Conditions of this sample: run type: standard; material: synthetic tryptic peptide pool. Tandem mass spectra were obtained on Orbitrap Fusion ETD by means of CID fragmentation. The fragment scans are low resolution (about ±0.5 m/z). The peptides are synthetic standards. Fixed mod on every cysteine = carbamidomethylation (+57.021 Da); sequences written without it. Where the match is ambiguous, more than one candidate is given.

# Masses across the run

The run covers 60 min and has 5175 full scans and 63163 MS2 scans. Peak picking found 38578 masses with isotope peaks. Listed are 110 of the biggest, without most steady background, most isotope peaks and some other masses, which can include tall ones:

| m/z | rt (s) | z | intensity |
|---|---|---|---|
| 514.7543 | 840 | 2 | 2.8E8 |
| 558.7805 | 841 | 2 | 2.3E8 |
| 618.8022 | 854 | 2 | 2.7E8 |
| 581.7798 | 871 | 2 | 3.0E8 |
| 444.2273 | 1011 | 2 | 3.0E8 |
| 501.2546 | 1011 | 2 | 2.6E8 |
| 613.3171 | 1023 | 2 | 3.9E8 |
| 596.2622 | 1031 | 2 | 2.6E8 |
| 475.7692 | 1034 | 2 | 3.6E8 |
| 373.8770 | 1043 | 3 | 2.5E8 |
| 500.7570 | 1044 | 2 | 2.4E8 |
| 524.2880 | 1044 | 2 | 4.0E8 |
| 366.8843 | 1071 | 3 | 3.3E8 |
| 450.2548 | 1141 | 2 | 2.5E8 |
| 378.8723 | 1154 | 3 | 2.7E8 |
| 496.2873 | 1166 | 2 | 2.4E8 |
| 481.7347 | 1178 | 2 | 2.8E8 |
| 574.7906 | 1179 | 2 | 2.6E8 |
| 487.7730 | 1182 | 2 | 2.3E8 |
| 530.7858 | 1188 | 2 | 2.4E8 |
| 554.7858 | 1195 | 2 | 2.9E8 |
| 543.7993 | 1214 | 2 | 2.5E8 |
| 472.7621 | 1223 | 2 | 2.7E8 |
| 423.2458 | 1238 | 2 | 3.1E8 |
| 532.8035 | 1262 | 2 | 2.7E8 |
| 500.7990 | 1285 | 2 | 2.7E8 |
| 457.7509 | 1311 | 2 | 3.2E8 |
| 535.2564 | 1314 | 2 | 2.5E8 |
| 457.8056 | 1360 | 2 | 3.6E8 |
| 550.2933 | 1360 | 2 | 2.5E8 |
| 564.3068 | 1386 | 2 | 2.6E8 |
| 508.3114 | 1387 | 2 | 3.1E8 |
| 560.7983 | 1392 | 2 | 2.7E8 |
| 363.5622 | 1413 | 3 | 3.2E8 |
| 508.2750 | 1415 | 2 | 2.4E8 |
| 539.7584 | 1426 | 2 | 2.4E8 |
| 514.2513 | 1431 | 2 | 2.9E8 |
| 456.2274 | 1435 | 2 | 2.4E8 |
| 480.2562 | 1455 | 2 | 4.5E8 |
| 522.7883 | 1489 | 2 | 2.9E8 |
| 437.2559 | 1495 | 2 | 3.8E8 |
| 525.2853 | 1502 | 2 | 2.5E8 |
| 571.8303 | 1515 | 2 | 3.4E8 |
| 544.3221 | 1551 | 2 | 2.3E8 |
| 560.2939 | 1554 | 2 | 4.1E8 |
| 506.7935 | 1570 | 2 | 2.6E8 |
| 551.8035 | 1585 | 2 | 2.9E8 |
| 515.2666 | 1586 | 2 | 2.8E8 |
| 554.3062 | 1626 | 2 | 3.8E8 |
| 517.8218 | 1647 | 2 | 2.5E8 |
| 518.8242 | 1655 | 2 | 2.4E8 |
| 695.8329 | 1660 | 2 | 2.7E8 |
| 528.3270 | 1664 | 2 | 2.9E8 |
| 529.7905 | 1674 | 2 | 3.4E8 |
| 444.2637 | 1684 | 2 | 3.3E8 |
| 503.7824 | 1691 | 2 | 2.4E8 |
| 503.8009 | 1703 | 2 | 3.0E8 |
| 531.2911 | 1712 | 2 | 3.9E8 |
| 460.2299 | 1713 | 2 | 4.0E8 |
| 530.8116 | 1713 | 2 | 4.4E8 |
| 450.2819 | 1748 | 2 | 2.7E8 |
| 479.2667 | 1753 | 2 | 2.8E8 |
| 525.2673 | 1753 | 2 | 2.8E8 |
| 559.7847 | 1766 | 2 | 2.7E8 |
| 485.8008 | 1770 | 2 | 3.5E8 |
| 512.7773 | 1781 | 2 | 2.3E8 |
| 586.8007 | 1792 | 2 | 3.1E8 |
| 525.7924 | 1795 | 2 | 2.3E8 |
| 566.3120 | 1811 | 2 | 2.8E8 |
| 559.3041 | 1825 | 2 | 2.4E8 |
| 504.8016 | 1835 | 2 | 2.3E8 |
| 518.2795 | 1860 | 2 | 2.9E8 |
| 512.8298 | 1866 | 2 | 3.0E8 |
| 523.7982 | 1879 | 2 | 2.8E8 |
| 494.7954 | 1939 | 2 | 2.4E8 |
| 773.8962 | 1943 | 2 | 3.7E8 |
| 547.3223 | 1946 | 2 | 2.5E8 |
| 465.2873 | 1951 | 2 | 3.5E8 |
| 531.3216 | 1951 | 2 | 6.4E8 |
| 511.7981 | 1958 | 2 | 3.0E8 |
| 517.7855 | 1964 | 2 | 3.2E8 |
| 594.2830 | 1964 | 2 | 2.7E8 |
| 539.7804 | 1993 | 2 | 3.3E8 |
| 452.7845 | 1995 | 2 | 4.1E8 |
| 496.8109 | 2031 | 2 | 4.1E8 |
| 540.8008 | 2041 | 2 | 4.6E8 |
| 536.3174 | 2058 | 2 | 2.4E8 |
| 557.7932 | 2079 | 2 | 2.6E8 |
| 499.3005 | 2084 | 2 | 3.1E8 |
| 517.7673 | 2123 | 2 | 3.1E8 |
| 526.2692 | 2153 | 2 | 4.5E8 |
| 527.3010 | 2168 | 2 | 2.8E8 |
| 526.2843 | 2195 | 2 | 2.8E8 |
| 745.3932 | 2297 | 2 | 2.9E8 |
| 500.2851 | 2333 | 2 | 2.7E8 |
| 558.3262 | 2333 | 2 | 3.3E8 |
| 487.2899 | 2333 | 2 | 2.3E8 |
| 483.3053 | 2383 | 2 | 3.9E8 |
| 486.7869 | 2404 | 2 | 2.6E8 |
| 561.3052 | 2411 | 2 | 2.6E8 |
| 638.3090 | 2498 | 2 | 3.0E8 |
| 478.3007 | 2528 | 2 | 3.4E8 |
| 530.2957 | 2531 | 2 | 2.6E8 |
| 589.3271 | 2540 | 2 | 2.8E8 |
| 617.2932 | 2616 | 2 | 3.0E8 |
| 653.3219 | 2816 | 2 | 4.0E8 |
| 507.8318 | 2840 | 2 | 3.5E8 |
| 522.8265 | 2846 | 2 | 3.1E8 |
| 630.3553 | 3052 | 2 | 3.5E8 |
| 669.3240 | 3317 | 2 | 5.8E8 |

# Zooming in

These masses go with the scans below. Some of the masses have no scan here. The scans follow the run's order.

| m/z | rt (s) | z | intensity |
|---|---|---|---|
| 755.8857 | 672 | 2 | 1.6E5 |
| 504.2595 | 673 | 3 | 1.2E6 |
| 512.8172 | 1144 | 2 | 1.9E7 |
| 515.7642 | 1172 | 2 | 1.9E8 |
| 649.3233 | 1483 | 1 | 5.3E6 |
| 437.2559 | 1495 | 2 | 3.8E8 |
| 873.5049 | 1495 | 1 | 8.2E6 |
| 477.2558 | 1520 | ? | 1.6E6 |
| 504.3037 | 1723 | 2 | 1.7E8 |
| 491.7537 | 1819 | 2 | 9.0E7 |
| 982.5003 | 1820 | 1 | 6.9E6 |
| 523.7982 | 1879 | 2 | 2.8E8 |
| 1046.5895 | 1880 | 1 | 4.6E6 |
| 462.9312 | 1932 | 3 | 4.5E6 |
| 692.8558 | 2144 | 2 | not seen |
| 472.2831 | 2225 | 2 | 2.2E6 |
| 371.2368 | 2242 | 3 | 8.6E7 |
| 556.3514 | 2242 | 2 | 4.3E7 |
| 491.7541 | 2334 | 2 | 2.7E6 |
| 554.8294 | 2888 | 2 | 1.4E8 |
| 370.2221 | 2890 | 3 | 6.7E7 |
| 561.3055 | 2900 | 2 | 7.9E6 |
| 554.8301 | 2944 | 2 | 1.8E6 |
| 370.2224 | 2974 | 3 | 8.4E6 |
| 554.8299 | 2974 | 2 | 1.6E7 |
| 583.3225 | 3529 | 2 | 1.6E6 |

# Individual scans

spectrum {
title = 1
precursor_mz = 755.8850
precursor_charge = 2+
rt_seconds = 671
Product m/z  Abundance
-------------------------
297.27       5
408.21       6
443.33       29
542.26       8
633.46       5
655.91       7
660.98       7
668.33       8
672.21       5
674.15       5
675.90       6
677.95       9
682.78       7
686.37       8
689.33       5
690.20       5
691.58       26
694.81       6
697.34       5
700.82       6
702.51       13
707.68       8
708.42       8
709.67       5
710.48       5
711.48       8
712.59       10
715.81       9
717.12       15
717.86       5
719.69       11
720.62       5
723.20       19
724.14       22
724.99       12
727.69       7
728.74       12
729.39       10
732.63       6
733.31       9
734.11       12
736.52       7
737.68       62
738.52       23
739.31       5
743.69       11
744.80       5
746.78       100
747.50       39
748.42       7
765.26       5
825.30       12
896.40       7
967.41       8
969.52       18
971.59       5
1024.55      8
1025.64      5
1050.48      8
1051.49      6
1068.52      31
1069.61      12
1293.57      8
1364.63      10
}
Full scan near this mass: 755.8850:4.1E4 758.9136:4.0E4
Matched peaks:
* 443.33 = y4
* 686.37 = y7
* 408.21 = y8++
* 969.52 = y10
* 691.58 = y13++
* 542.26 = b4
* 825.30 = b7
* 896.40 = b8
* 967.41 = b9
* 1068.52 = b10
* 1293.57 = b12
* 1364.63 = b13
* 1050.48 = b10-H2O
* 668.33 = a6
* 746.78 = prec-H2O++
* 1069.61 = b10 isotope
Peptide: ERQQPGEAATPQAK, probability 0.99

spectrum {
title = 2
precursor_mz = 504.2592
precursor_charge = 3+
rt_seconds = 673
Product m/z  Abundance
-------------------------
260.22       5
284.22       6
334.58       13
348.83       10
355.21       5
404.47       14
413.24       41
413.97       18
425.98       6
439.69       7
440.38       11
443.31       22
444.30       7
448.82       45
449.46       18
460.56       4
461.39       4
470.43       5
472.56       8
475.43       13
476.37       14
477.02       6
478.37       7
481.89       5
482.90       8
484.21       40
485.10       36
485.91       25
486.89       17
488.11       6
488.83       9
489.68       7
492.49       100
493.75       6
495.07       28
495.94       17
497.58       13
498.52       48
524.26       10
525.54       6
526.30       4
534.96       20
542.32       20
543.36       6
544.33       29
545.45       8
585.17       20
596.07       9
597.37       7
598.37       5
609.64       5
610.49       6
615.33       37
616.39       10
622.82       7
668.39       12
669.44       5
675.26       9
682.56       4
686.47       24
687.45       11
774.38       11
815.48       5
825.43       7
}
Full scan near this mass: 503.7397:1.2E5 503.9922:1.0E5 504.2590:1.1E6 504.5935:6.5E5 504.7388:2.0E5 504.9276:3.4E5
Same neutral mass as scan 1, in a different charge state and at about the same time. The peaks in common include scan 1's b4, b7, y4 and y7.
Matched peaks:
* 443.31 = y4
* 544.33 = y5
* 615.33 = y6
* 686.47 = y7
* 815.48 = y8
* 542.32 = b4
* 348.83 = b6++
* 825.43 = b7
* 413.24 = b7++
* 448.82 = b8++
* 484.21 = b9++
* 534.96 = b10++
* 597.37 = y6-H2O
* 524.26 = b4-H2O
* 475.43 = b9-H2O++
* 668.39 = a6 or y7-H2O
* 498.52 = prec-H2O+++
* 444.30 = y4 isotope
* 543.36 = b4 isotope
* 545.45 = y5 isotope
* 616.39 = y6 isotope
* 687.45 = y7 isotope
Peptide: ERQQPGEAATPQAK, probability 0.99

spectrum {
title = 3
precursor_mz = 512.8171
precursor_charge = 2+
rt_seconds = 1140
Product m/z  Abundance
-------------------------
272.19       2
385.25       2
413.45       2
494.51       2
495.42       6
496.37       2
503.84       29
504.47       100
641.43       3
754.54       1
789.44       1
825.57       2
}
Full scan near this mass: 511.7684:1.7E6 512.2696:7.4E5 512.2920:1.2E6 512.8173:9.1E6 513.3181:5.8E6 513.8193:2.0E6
Matched peaks:
* 272.19 = y2
* 385.25 = y3
* 641.43 = y5
* 503.84 = prec-H2O++
Peptide: QAALKQLPR, probability 0.99

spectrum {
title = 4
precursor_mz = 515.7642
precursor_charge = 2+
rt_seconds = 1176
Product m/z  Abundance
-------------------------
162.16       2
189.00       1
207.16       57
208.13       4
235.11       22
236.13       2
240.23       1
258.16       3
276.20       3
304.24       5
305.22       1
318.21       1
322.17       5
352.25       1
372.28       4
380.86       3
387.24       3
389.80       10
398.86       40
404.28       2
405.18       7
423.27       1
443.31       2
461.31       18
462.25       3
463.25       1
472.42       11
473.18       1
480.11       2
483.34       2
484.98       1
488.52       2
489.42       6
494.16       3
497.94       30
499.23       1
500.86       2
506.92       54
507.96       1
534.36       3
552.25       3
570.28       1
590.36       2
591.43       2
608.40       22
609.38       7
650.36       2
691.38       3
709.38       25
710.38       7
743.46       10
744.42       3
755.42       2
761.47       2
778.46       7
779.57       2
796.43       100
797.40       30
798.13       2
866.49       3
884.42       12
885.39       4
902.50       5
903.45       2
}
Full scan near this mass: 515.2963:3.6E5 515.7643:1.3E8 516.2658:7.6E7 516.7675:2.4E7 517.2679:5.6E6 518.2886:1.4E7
Matched peaks:
* 276.20 = y2
* 404.28 = y3
* 461.31 = y4
* 608.40 = y5
* 709.38 = y6
* 796.43 = y7
* 398.86 = y7++
* 472.42 = y8++
* 235.11 = b2
* 322.17 = b3
* 570.28 = b5
* 755.42 = b7
* 884.42 = b8
* 258.16 = y2-H2O
* 387.24 = y3-NH3
* 443.31 = y4-H2O
* 691.38 = y6-H2O
* 778.46 = y7-H2O
* 389.80 = y7-H2O++
* 304.24 = b3-H2O
* 405.18 = b4-H2O
* 552.25 = b5-H2O
* 866.49 = b8-H2O
* 207.16 = a2
* 506.92 = prec-H2O++
* 462.25 = y4 isotope
* 710.38 = y6 isotope
* 779.57 = y7-H2O isotope
* 797.40 = y7 isotope
* 885.39 = b8 isotope
Peptide: SFSTFGKEK, probability 0.99

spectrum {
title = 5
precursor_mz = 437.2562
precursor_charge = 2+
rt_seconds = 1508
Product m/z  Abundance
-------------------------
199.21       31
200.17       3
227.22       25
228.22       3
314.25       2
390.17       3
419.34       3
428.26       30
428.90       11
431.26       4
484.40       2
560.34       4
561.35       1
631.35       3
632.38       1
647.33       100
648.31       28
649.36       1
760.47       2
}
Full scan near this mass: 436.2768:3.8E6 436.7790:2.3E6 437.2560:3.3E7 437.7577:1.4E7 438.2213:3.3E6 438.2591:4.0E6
Matched peaks:
* 390.17 = y4
* 560.34 = y6
* 647.33 = y7
* 760.47 = y8
* 227.22 = b2
* 314.25 = b3
* 484.40 = b5
* 199.21 = a2
* 428.26 = prec-H2O++
* 561.35 = y6 isotope
* 648.31 = y7 isotope
Peptide: LISGLGGEK, probability 0.99

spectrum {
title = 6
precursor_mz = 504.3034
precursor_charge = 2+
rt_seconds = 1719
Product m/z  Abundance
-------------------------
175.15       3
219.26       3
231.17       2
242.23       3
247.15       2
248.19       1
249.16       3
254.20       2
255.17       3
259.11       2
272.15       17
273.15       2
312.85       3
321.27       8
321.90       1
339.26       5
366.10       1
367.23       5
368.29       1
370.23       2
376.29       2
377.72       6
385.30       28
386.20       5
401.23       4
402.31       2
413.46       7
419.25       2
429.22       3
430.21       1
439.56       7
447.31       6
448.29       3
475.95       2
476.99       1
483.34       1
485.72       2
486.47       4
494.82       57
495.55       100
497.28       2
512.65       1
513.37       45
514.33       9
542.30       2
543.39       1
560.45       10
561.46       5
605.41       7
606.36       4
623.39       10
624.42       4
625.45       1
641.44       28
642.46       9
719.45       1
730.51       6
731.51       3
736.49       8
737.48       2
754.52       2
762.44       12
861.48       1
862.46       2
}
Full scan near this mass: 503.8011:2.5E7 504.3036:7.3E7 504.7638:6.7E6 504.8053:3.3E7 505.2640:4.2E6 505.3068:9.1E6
Against scan 3, the neutral mass is about 17.03 Da lighter. Shared peaks include scan 3's y2, y3 and y5.
Matched peaks:
* 175.15 = y1
* 272.15 = y2
* 385.30 = y3
* 513.37 = y4
* 641.44 = y5
* 321.27 = y5++
* 413.46 = y7++
* 623.39 = b6
* 736.49 = b7
* 255.17 = y2-NH3
* 605.41 = b6-H2O
* 339.26 = a4
* 495.55 = prec-H2O++
* 386.20 = y3 isotope
* 514.33 = y4 isotope
* 642.46 = y5 isotope
Peptide: (pyro)-QAALKQLPR, probability 0.99

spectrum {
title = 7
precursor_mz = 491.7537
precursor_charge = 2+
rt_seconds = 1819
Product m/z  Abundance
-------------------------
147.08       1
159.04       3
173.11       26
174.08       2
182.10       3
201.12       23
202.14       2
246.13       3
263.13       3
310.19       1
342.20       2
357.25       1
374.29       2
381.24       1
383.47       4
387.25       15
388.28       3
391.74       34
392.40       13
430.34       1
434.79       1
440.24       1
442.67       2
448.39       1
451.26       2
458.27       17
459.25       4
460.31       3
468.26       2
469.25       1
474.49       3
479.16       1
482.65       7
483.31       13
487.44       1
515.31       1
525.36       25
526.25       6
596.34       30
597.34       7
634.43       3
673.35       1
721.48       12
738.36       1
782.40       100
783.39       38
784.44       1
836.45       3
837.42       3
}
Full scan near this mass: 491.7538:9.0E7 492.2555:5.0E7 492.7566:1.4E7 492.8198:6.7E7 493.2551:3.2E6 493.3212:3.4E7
Matched peaks:
* 525.36 = y5
* 263.13 = y5++
* 596.34 = y6
* 782.40 = y7
* 391.74 = y7++
* 201.12 = b2
* 387.25 = b3
* 458.27 = b4
* 515.31 = b5
* 836.45 = b8
* 173.11 = a2
* 159.04 = Imm-W
* 388.28 = b3 isotope
* 459.25 = b4 isotope
* 526.25 = y5 isotope
* 597.34 = y6 isotope
* 783.39 = y7 isotope
Peptide: SLWAGSAYK, probability 0.99

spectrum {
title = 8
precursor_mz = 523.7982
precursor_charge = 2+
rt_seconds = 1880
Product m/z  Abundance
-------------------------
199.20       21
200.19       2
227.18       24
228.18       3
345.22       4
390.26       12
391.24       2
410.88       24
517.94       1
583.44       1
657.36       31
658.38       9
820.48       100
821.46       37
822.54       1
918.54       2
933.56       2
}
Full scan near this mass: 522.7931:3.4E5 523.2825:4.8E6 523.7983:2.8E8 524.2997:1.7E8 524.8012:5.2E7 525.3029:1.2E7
Matched peaks:
* 657.36 = y6
* 820.48 = y7
* 410.88 = y7++
* 933.56 = y8
* 227.18 = b2
* 390.26 = b3
* 583.44 = b5-H2O
* 199.20 = a2
* 391.24 = b3 isotope
* 658.38 = y6 isotope
* 821.46 = y7 isotope
Peptide: IIYPNDLAK, probability 0.90

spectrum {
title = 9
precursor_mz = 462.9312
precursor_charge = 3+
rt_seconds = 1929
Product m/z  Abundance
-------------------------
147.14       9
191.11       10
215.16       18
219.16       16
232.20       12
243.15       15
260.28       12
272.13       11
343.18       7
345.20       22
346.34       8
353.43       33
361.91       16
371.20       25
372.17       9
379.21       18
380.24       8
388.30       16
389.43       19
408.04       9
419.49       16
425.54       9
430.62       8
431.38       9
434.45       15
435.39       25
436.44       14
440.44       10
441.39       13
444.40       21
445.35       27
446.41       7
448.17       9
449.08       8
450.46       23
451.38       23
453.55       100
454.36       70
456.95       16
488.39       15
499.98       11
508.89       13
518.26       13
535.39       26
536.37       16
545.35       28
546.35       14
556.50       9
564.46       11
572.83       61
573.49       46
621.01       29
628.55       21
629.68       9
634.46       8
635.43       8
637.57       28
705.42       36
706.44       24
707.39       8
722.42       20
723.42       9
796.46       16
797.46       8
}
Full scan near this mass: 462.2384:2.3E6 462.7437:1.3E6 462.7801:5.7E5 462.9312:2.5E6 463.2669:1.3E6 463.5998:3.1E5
Matched peaks:
* 147.14 = y1
* 389.43 = y3
* 488.39 = y4
* 722.42 = y6
* 361.91 = y6++
* 435.39 = y7++
* 508.89 = y8++
* 572.83 = y9++
* 637.57 = y10++
* 243.15 = b2
* 518.26 = b4
* 450.46 = b7++
* 556.50 = b9++
* 621.01 = b10++
* 215.16 = a2
* 343.18 = a3
* 371.20 = b3 or y3-H2O
* 499.98 = b8++ or y8-H2O++
* 723.42 = y6 isotope
Peptide: IEKFFPHVLEK, probability 0.99

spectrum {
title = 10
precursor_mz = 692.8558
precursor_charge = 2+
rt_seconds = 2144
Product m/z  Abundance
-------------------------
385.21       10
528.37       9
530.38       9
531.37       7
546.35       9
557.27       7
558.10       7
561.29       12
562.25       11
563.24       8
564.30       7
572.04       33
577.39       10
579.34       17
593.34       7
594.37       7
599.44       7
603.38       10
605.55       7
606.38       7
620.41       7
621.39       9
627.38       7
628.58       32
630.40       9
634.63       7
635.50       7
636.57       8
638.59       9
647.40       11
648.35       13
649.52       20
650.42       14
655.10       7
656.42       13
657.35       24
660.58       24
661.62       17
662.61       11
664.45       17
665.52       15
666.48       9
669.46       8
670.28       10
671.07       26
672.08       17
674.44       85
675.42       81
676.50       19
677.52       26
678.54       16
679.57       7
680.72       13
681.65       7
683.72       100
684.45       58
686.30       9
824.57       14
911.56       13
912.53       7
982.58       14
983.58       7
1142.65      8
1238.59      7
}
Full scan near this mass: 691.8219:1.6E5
Matched peaks:
* 530.38 = y4
* 677.52 = y5
* 824.57 = y6
* 911.56 = y7
* 982.58 = y8
* 1142.65 = y9
* 572.04 = y9++
* 628.58 = y10++
* 561.29 = b5
* 1238.59 = b10
* 385.21 = b3-H2O
* 683.72 = prec-H2O++
* 912.53 = y7 isotope
Peptide: ELCASFFQRVK, probability 0.99

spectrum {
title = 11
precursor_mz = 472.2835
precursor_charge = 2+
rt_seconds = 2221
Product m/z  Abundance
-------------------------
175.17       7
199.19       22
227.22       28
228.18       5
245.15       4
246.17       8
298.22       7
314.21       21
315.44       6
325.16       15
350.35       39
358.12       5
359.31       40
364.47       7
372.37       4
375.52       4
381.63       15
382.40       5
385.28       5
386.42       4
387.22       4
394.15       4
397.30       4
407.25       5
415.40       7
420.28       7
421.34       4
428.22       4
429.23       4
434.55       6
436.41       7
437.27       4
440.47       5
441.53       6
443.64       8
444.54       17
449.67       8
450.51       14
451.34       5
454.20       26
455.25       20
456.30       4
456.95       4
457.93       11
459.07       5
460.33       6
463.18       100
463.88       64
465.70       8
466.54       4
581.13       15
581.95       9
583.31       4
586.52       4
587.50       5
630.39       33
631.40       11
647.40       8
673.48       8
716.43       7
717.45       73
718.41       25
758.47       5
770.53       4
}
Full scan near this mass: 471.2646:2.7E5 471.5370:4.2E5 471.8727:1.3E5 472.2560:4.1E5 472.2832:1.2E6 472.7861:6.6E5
Matched peaks: nothing assigned
Peptide: not identified

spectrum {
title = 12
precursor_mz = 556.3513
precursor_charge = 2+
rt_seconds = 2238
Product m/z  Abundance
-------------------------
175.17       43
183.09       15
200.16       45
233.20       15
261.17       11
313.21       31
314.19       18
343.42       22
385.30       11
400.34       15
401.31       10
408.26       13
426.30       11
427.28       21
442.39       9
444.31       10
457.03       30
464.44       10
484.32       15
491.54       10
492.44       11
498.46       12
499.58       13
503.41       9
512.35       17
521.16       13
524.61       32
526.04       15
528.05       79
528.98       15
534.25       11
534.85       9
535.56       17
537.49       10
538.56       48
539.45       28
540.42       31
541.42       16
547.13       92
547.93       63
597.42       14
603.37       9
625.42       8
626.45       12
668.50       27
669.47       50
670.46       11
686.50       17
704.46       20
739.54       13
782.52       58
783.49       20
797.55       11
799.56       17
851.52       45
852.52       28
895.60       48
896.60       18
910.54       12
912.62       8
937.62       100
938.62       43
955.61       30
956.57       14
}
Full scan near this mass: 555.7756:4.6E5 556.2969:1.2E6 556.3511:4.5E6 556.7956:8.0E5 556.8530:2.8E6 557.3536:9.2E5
Matched peaks:
* 175.17 = y1
* 444.31 = y3
* 686.50 = y5
* 799.56 = y6
* 400.34 = y6++
* 912.62 = y7
* 457.03 = y7++
* 200.16 = b2
* 313.21 = b3
* 937.62 = b8
* 427.28 = y3-NH3
* 183.09 = b2-NH3
* 408.26 = b4-H2O
* 426.30 = b4 or y3-H2O
* 668.50 = b6 or y5-H2O
* 547.13 = prec-H2O++
* 938.62 = b8 isotope
Peptide: AQILEILRR, probability 0.98

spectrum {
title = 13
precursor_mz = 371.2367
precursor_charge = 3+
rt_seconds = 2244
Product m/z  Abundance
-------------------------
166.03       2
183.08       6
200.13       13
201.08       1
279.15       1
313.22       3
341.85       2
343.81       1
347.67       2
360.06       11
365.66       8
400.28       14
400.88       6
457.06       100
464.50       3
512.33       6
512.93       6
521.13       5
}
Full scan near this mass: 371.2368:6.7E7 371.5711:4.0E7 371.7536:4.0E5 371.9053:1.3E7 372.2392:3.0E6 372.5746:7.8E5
The same neutral mass as scan 12, in a different charge state and at about the same time. Shared peaks include scan 12's b2, y6++ and y7++.
Matched peaks:
* 400.28 = y6++
* 457.06 = y7++
* 521.13 = y8++
* 200.13 = b2
* 183.08 = b2-NH3
* 365.66 = prec-H2O+++
Peptide: AQILEILRR, probability 0.99

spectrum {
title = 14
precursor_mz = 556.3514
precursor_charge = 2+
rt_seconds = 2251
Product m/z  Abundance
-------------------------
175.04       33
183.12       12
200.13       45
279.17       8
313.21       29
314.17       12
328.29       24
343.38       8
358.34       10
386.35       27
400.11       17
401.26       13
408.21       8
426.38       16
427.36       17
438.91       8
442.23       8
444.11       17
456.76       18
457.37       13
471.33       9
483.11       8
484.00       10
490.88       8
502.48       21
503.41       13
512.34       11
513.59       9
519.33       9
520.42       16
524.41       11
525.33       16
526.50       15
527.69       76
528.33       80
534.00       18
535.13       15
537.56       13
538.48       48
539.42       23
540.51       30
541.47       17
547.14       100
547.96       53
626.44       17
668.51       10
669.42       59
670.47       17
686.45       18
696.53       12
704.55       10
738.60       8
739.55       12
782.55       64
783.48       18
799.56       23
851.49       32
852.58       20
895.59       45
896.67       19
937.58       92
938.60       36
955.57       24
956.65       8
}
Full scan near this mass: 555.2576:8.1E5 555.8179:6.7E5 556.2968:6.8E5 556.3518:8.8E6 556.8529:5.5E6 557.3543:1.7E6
Same precursor as scan 12 and at about the same time. The peaks in common include that scan's b2, b3, b8, y1, y5 and y6.
Matched peaks:
* 175.04 = y1
* 279.17 = y4++
* 686.45 = y5
* 799.56 = y6
* 200.13 = b2
* 313.21 = b3
* 668.51 = b6
* 937.58 = b8
* 669.42 = y5-NH3
* 782.55 = y6-NH3
* 895.59 = y7-NH3
* 183.12 = b2-NH3
* 408.21 = b4-H2O
* 426.38 = b4 or y3-H2O
* 547.14 = prec-H2O++
* 670.47 = y5-NH3 isotope
* 783.48 = y6-NH3 isotope
* 896.67 = y7-NH3 isotope
* 938.60 = b8 isotope
Peptide: AQILEILRR, probability 0.99

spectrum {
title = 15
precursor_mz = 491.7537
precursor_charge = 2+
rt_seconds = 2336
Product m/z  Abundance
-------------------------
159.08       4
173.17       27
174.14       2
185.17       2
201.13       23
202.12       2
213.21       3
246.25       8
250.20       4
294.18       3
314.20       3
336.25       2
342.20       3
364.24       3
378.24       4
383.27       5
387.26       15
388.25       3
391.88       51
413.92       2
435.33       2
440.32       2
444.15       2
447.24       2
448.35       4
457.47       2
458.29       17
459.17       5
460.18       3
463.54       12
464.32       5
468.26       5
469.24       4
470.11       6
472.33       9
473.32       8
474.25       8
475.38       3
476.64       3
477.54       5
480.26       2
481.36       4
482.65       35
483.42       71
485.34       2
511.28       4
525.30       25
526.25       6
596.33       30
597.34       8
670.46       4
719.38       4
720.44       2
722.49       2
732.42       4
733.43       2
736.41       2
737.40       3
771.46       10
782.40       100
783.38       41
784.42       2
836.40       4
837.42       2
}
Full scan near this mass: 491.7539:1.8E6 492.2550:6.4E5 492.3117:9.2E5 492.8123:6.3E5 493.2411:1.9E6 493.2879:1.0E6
Same precursor as scan 7, but 9 min later. Recurring here: that scan's b2, b3, b4, b8, y5, y6, y7 and y7++.
Matched peaks:
* 468.26 = y4
* 525.30 = y5
* 596.33 = y6
* 782.40 = y7
* 391.88 = y7++
* 201.13 = b2
* 387.26 = b3
* 458.29 = b4
* 836.40 = b8
* 364.24 = y3-NH3
* 440.32 = b4-H2O
* 173.17 = a2
* 482.65 = prec-H2O++
* 159.08 = Imm-W
* 388.25 = b3 isotope
* 459.17 = b4 isotope
* 526.25 = y5 isotope
* 597.34 = y6 isotope
* 783.38 = y7 isotope
* 837.42 = b8 isotope
Peptide: SLWAGSAYK, probability 0.99

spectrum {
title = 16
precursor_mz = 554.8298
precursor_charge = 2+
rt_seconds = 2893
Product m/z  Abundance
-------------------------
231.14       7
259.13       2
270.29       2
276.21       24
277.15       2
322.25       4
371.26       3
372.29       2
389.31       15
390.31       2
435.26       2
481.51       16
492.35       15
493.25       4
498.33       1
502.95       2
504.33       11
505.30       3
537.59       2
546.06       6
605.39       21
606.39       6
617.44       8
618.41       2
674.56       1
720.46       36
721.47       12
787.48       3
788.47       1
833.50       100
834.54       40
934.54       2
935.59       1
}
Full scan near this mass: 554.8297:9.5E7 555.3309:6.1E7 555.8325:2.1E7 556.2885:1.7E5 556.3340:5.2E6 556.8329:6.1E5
Matched peaks:
* 322.25 = y2
* 435.26 = y3
* 492.35 = y4
* 605.39 = y5
* 720.46 = y6
* 833.50 = y7
* 481.51 = y8++
* 276.21 = b2
* 389.31 = b3
* 504.33 = b4
* 617.44 = b5
* 787.48 = b7
* 934.54 = b8
* 371.26 = b3-H2O
* 546.06 = prec-H2O++
* 390.31 = b3 isotope
* 493.25 = y4 isotope
* 505.30 = b4 isotope
* 606.39 = y5 isotope
* 618.41 = b5 isotope
* 721.47 = y6 isotope
* 788.47 = b7 isotope
* 834.54 = y7 isotope
* 935.59 = b8 isotope
Peptide: FKIDLGIFR, probability 0.99

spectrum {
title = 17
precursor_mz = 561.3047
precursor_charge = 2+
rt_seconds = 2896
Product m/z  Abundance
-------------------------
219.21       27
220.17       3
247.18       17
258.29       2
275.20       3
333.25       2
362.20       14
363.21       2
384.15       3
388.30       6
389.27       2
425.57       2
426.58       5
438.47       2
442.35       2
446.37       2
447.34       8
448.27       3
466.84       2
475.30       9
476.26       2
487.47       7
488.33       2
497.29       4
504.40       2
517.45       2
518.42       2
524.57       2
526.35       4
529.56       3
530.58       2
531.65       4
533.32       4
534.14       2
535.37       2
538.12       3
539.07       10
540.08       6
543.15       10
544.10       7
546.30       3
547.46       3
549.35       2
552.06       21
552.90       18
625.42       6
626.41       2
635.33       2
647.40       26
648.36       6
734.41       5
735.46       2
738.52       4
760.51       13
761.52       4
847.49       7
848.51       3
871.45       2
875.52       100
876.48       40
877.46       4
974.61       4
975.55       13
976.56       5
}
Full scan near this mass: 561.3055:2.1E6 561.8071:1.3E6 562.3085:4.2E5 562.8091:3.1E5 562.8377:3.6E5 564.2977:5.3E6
Matched peaks:
* 275.20 = y2
* 388.30 = y3
* 487.47 = y4
* 647.40 = y5
* 760.51 = y6
* 875.52 = y7
* 974.61 = y8
* 247.18 = b2
* 362.20 = b3
* 475.30 = b4
* 635.33 = b5
* 734.41 = b6
* 847.49 = b7
* 975.55 = b8
* 219.21 = a2
* 447.34 = a4
* 363.21 = b3 isotope
* 389.27 = y3 isotope
* 476.26 = b4 isotope
* 488.33 = y4 isotope
* 648.36 = y5 isotope
* 735.46 = b6 isotope
* 761.52 = y6 isotope
* 848.51 = b7 isotope
* 876.48 = y7 isotope
* 976.56 = b8 isotope
Peptide: FVDLCVLQK, probability 0.99

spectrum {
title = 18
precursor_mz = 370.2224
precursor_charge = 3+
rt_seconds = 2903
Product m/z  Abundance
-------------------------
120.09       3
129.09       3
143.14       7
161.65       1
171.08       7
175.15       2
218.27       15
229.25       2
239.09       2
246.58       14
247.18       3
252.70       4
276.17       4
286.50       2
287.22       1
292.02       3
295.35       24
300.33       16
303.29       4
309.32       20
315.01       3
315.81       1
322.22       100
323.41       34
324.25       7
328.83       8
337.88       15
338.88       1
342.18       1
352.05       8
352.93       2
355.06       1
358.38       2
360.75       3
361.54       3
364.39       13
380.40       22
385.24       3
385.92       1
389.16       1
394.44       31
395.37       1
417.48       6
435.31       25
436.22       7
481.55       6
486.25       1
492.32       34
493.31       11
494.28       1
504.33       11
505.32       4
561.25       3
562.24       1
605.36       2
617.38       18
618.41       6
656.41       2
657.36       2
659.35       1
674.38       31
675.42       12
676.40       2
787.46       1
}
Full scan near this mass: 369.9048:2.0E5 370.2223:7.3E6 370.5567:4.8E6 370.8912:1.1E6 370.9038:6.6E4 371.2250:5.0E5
The same neutral mass as scan 16, at another charge and at about the same time. Shared peaks include that scan's b4, b5, b7, y2, y3, y4, y5 and y8++.
Matched peaks:
* 175.15 = y1
* 322.22 = y2
* 435.31 = y3
* 218.27 = y3++
* 492.32 = y4
* 246.58 = y4++
* 605.36 = y5
* 303.29 = y5++
* 360.75 = y6++
* 481.55 = y8++
* 276.17 = b2
* 504.33 = b4
* 252.70 = b4++
* 617.38 = b5
* 309.32 = b5++
* 674.38 = b6
* 337.88 = b6++
* 787.46 = b7
* 394.44 = b7++
* 300.33 = b5-H2O++
* 328.83 = b6-H2O++
* 385.24 = b7-H2O++
* 364.39 = prec-H2O+++
* 436.22 = y3 isotope
* 493.31 = y4 isotope
* 505.32 = b4 isotope
* 618.41 = b5 isotope
* 675.42 = b6 isotope
Peptide: FKIDLGIFR, probability 0.99

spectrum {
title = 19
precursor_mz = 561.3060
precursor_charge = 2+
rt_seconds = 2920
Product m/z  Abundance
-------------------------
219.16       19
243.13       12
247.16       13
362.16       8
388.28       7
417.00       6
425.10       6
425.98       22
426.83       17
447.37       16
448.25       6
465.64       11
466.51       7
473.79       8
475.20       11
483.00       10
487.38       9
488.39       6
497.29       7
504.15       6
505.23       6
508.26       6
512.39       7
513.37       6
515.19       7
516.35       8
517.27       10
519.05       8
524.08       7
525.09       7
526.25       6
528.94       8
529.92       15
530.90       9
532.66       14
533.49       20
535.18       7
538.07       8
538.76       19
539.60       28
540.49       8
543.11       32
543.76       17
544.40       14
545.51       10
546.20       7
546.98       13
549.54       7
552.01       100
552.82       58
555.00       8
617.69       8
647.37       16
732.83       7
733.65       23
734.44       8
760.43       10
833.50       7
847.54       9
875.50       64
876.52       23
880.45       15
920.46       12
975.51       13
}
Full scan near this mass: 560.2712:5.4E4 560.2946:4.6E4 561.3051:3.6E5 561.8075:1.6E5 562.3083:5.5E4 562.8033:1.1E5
The same precursor as scan 17 and at about the same time. The peaks in common include scan 17's b4, b7, b8, y3, y4, y5, y6 and y7.
Matched peaks:
* 388.28 = y3
* 487.38 = y4
* 647.37 = y5
* 760.43 = y6
* 875.50 = y7
* 247.16 = b2
* 362.16 = b3
* 475.20 = b4
* 847.54 = b7
* 975.51 = b8
* 219.16 = a2
* 552.01 = prec-H2O++
* 876.52 = y7 isotope
Peptide: FVDLCVLQK, probability 0.99

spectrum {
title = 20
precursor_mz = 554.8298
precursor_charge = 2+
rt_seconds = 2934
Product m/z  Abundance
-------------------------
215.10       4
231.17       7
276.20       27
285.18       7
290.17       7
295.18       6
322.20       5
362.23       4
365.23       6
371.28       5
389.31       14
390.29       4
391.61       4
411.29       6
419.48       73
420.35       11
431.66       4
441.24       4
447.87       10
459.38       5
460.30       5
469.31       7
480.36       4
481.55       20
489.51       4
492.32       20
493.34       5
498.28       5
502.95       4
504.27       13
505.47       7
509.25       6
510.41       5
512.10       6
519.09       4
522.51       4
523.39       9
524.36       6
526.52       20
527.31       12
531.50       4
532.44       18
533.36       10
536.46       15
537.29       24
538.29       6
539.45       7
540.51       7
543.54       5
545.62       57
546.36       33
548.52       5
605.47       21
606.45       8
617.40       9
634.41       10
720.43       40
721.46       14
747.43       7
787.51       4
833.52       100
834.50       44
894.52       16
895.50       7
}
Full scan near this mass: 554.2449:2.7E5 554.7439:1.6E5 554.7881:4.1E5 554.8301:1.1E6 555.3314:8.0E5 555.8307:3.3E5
Same precursor as scan 16. Shared peaks include scan 16's b5, b7, y2, y4, y5, y6, y7 and y8++.
Matched peaks:
* 322.20 = y2
* 492.32 = y4
* 605.47 = y5
* 720.43 = y6
* 833.52 = y7
* 481.55 = y8++
* 276.20 = b2
* 389.31 = b3
* 504.27 = b4
* 617.40 = b5
* 787.51 = b7
* 371.28 = b3-H2O
* 545.62 = prec-H2O++
* 390.29 = b3 isotope
* 493.34 = y4 isotope
* 606.45 = y5 isotope
* 721.46 = y6 isotope
* 834.50 = y7 isotope
Peptide: FKIDLGIFR, probability 0.99

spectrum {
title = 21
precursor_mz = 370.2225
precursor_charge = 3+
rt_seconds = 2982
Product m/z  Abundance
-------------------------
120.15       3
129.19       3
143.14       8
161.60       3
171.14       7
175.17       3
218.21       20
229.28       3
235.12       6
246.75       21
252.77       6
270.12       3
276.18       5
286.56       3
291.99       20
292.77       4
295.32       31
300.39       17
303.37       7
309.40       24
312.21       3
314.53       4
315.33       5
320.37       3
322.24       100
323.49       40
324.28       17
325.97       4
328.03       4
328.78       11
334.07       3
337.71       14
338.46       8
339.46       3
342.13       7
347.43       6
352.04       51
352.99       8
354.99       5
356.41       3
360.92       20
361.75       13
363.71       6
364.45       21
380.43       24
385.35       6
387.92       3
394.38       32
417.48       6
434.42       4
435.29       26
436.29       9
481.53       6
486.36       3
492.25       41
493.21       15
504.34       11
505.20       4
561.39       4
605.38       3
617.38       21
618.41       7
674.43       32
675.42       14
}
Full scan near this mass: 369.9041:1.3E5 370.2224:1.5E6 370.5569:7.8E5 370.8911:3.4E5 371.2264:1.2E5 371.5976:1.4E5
The same precursor as scan 18. Shared peaks include that scan's y2, y3, y3++, y4, y4++, y5, y5++ and y6++.
Matched peaks:
* 175.17 = y1
* 322.24 = y2
* 435.29 = y3
* 218.21 = y3++
* 492.25 = y4
* 246.75 = y4++
* 605.38 = y5
* 303.37 = y5++
* 360.92 = y6++
* 276.18 = b2
* 504.34 = b4
* 252.77 = b4++
* 617.38 = b5
* 309.40 = b5++
* 674.43 = b6
* 337.71 = b6++
* 394.38 = b7++
* 300.39 = b5-H2O++
* 328.78 = b6-H2O++
* 364.45 = prec-H2O+++
* 436.29 = y3 isotope
* 493.21 = y4 isotope
* 505.20 = b4 isotope
* 618.41 = b5 isotope
* 675.42 = b6 isotope
Peptide: FKIDLGIFR, probability 0.99

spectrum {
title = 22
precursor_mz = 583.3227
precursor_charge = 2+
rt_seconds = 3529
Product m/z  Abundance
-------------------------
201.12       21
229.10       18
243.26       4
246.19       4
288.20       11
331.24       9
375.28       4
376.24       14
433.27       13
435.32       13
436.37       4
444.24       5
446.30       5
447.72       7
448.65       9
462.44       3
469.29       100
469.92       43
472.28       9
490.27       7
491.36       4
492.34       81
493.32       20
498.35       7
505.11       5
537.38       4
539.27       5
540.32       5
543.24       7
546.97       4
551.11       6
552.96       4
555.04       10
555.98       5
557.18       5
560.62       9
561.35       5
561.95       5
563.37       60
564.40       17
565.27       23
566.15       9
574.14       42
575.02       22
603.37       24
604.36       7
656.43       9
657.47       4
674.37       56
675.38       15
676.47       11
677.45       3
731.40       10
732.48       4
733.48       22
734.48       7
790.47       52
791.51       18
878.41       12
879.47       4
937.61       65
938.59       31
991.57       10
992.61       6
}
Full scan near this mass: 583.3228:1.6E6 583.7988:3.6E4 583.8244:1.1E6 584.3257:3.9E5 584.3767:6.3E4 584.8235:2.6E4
Matched peaks:
* 288.20 = y2
* 435.32 = y3
* 492.34 = y4
* 563.37 = y5
* 676.47 = y6
* 733.48 = y7
* 790.47 = y8
* 937.61 = y9
* 469.29 = y9++
* 229.10 = b2
* 376.24 = b3
* 433.27 = b4
* 490.27 = b5
* 603.37 = b6
* 674.37 = b7
* 731.40 = b8
* 878.41 = b9
* 991.57 = b10
* 472.28 = b5-H2O
* 656.43 = b7-H2O
* 201.12 = a2
* 574.14 = prec-H2O++
* 436.37 = y3 isotope
* 493.32 = y4 isotope
* 564.40 = y5 isotope
* 604.36 = b6 isotope
* 657.47 = b7-H2O isotope
* 675.38 = b7 isotope
* 677.45 = y6 isotope
* 732.48 = b8 isotope
* 734.48 = y7 isotope
* 791.51 = y8 isotope
* 879.47 = b9 isotope
* 938.59 = y9 isotope
* 992.61 = b10 isotope
Peptide: DIFGGLAGFLR, probability 0.99

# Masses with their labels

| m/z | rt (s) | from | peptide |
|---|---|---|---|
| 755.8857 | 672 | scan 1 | ERQQPGEAATPQAK |
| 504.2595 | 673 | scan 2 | ERQQPGEAATPQAK |
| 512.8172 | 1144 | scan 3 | QAALKQLPR |
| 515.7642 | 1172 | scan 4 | SFSTFGKEK |
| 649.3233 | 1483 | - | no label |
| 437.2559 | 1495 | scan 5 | LISGLGGEK |
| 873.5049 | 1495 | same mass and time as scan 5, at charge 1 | LISGLGGEK |
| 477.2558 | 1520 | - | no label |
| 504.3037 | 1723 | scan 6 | (pyro)-QAALKQLPR |
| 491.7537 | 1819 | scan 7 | SLWAGSAYK |
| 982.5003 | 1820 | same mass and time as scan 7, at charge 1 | SLWAGSAYK |
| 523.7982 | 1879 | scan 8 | IIYPNDLAK |
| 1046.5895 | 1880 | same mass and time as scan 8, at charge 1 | IIYPNDLAK |
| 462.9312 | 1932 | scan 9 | IEKFFPHVLEK |
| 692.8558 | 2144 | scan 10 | ELCASFFQRVK |
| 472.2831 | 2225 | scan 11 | no label |
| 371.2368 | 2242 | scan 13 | AQILEILRR |
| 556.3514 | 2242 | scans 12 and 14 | AQILEILRR |
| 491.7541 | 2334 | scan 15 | SLWAGSAYK |
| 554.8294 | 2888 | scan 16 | FKIDLGIFR |
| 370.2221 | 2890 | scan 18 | FKIDLGIFR |
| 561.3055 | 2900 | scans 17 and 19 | FVDLCVLQK |
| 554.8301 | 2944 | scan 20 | FKIDLGIFR |
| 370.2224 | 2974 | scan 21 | FKIDLGIFR |
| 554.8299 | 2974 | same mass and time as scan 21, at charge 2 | FKIDLGIFR |
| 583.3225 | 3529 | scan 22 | DIFGGLAGFLR |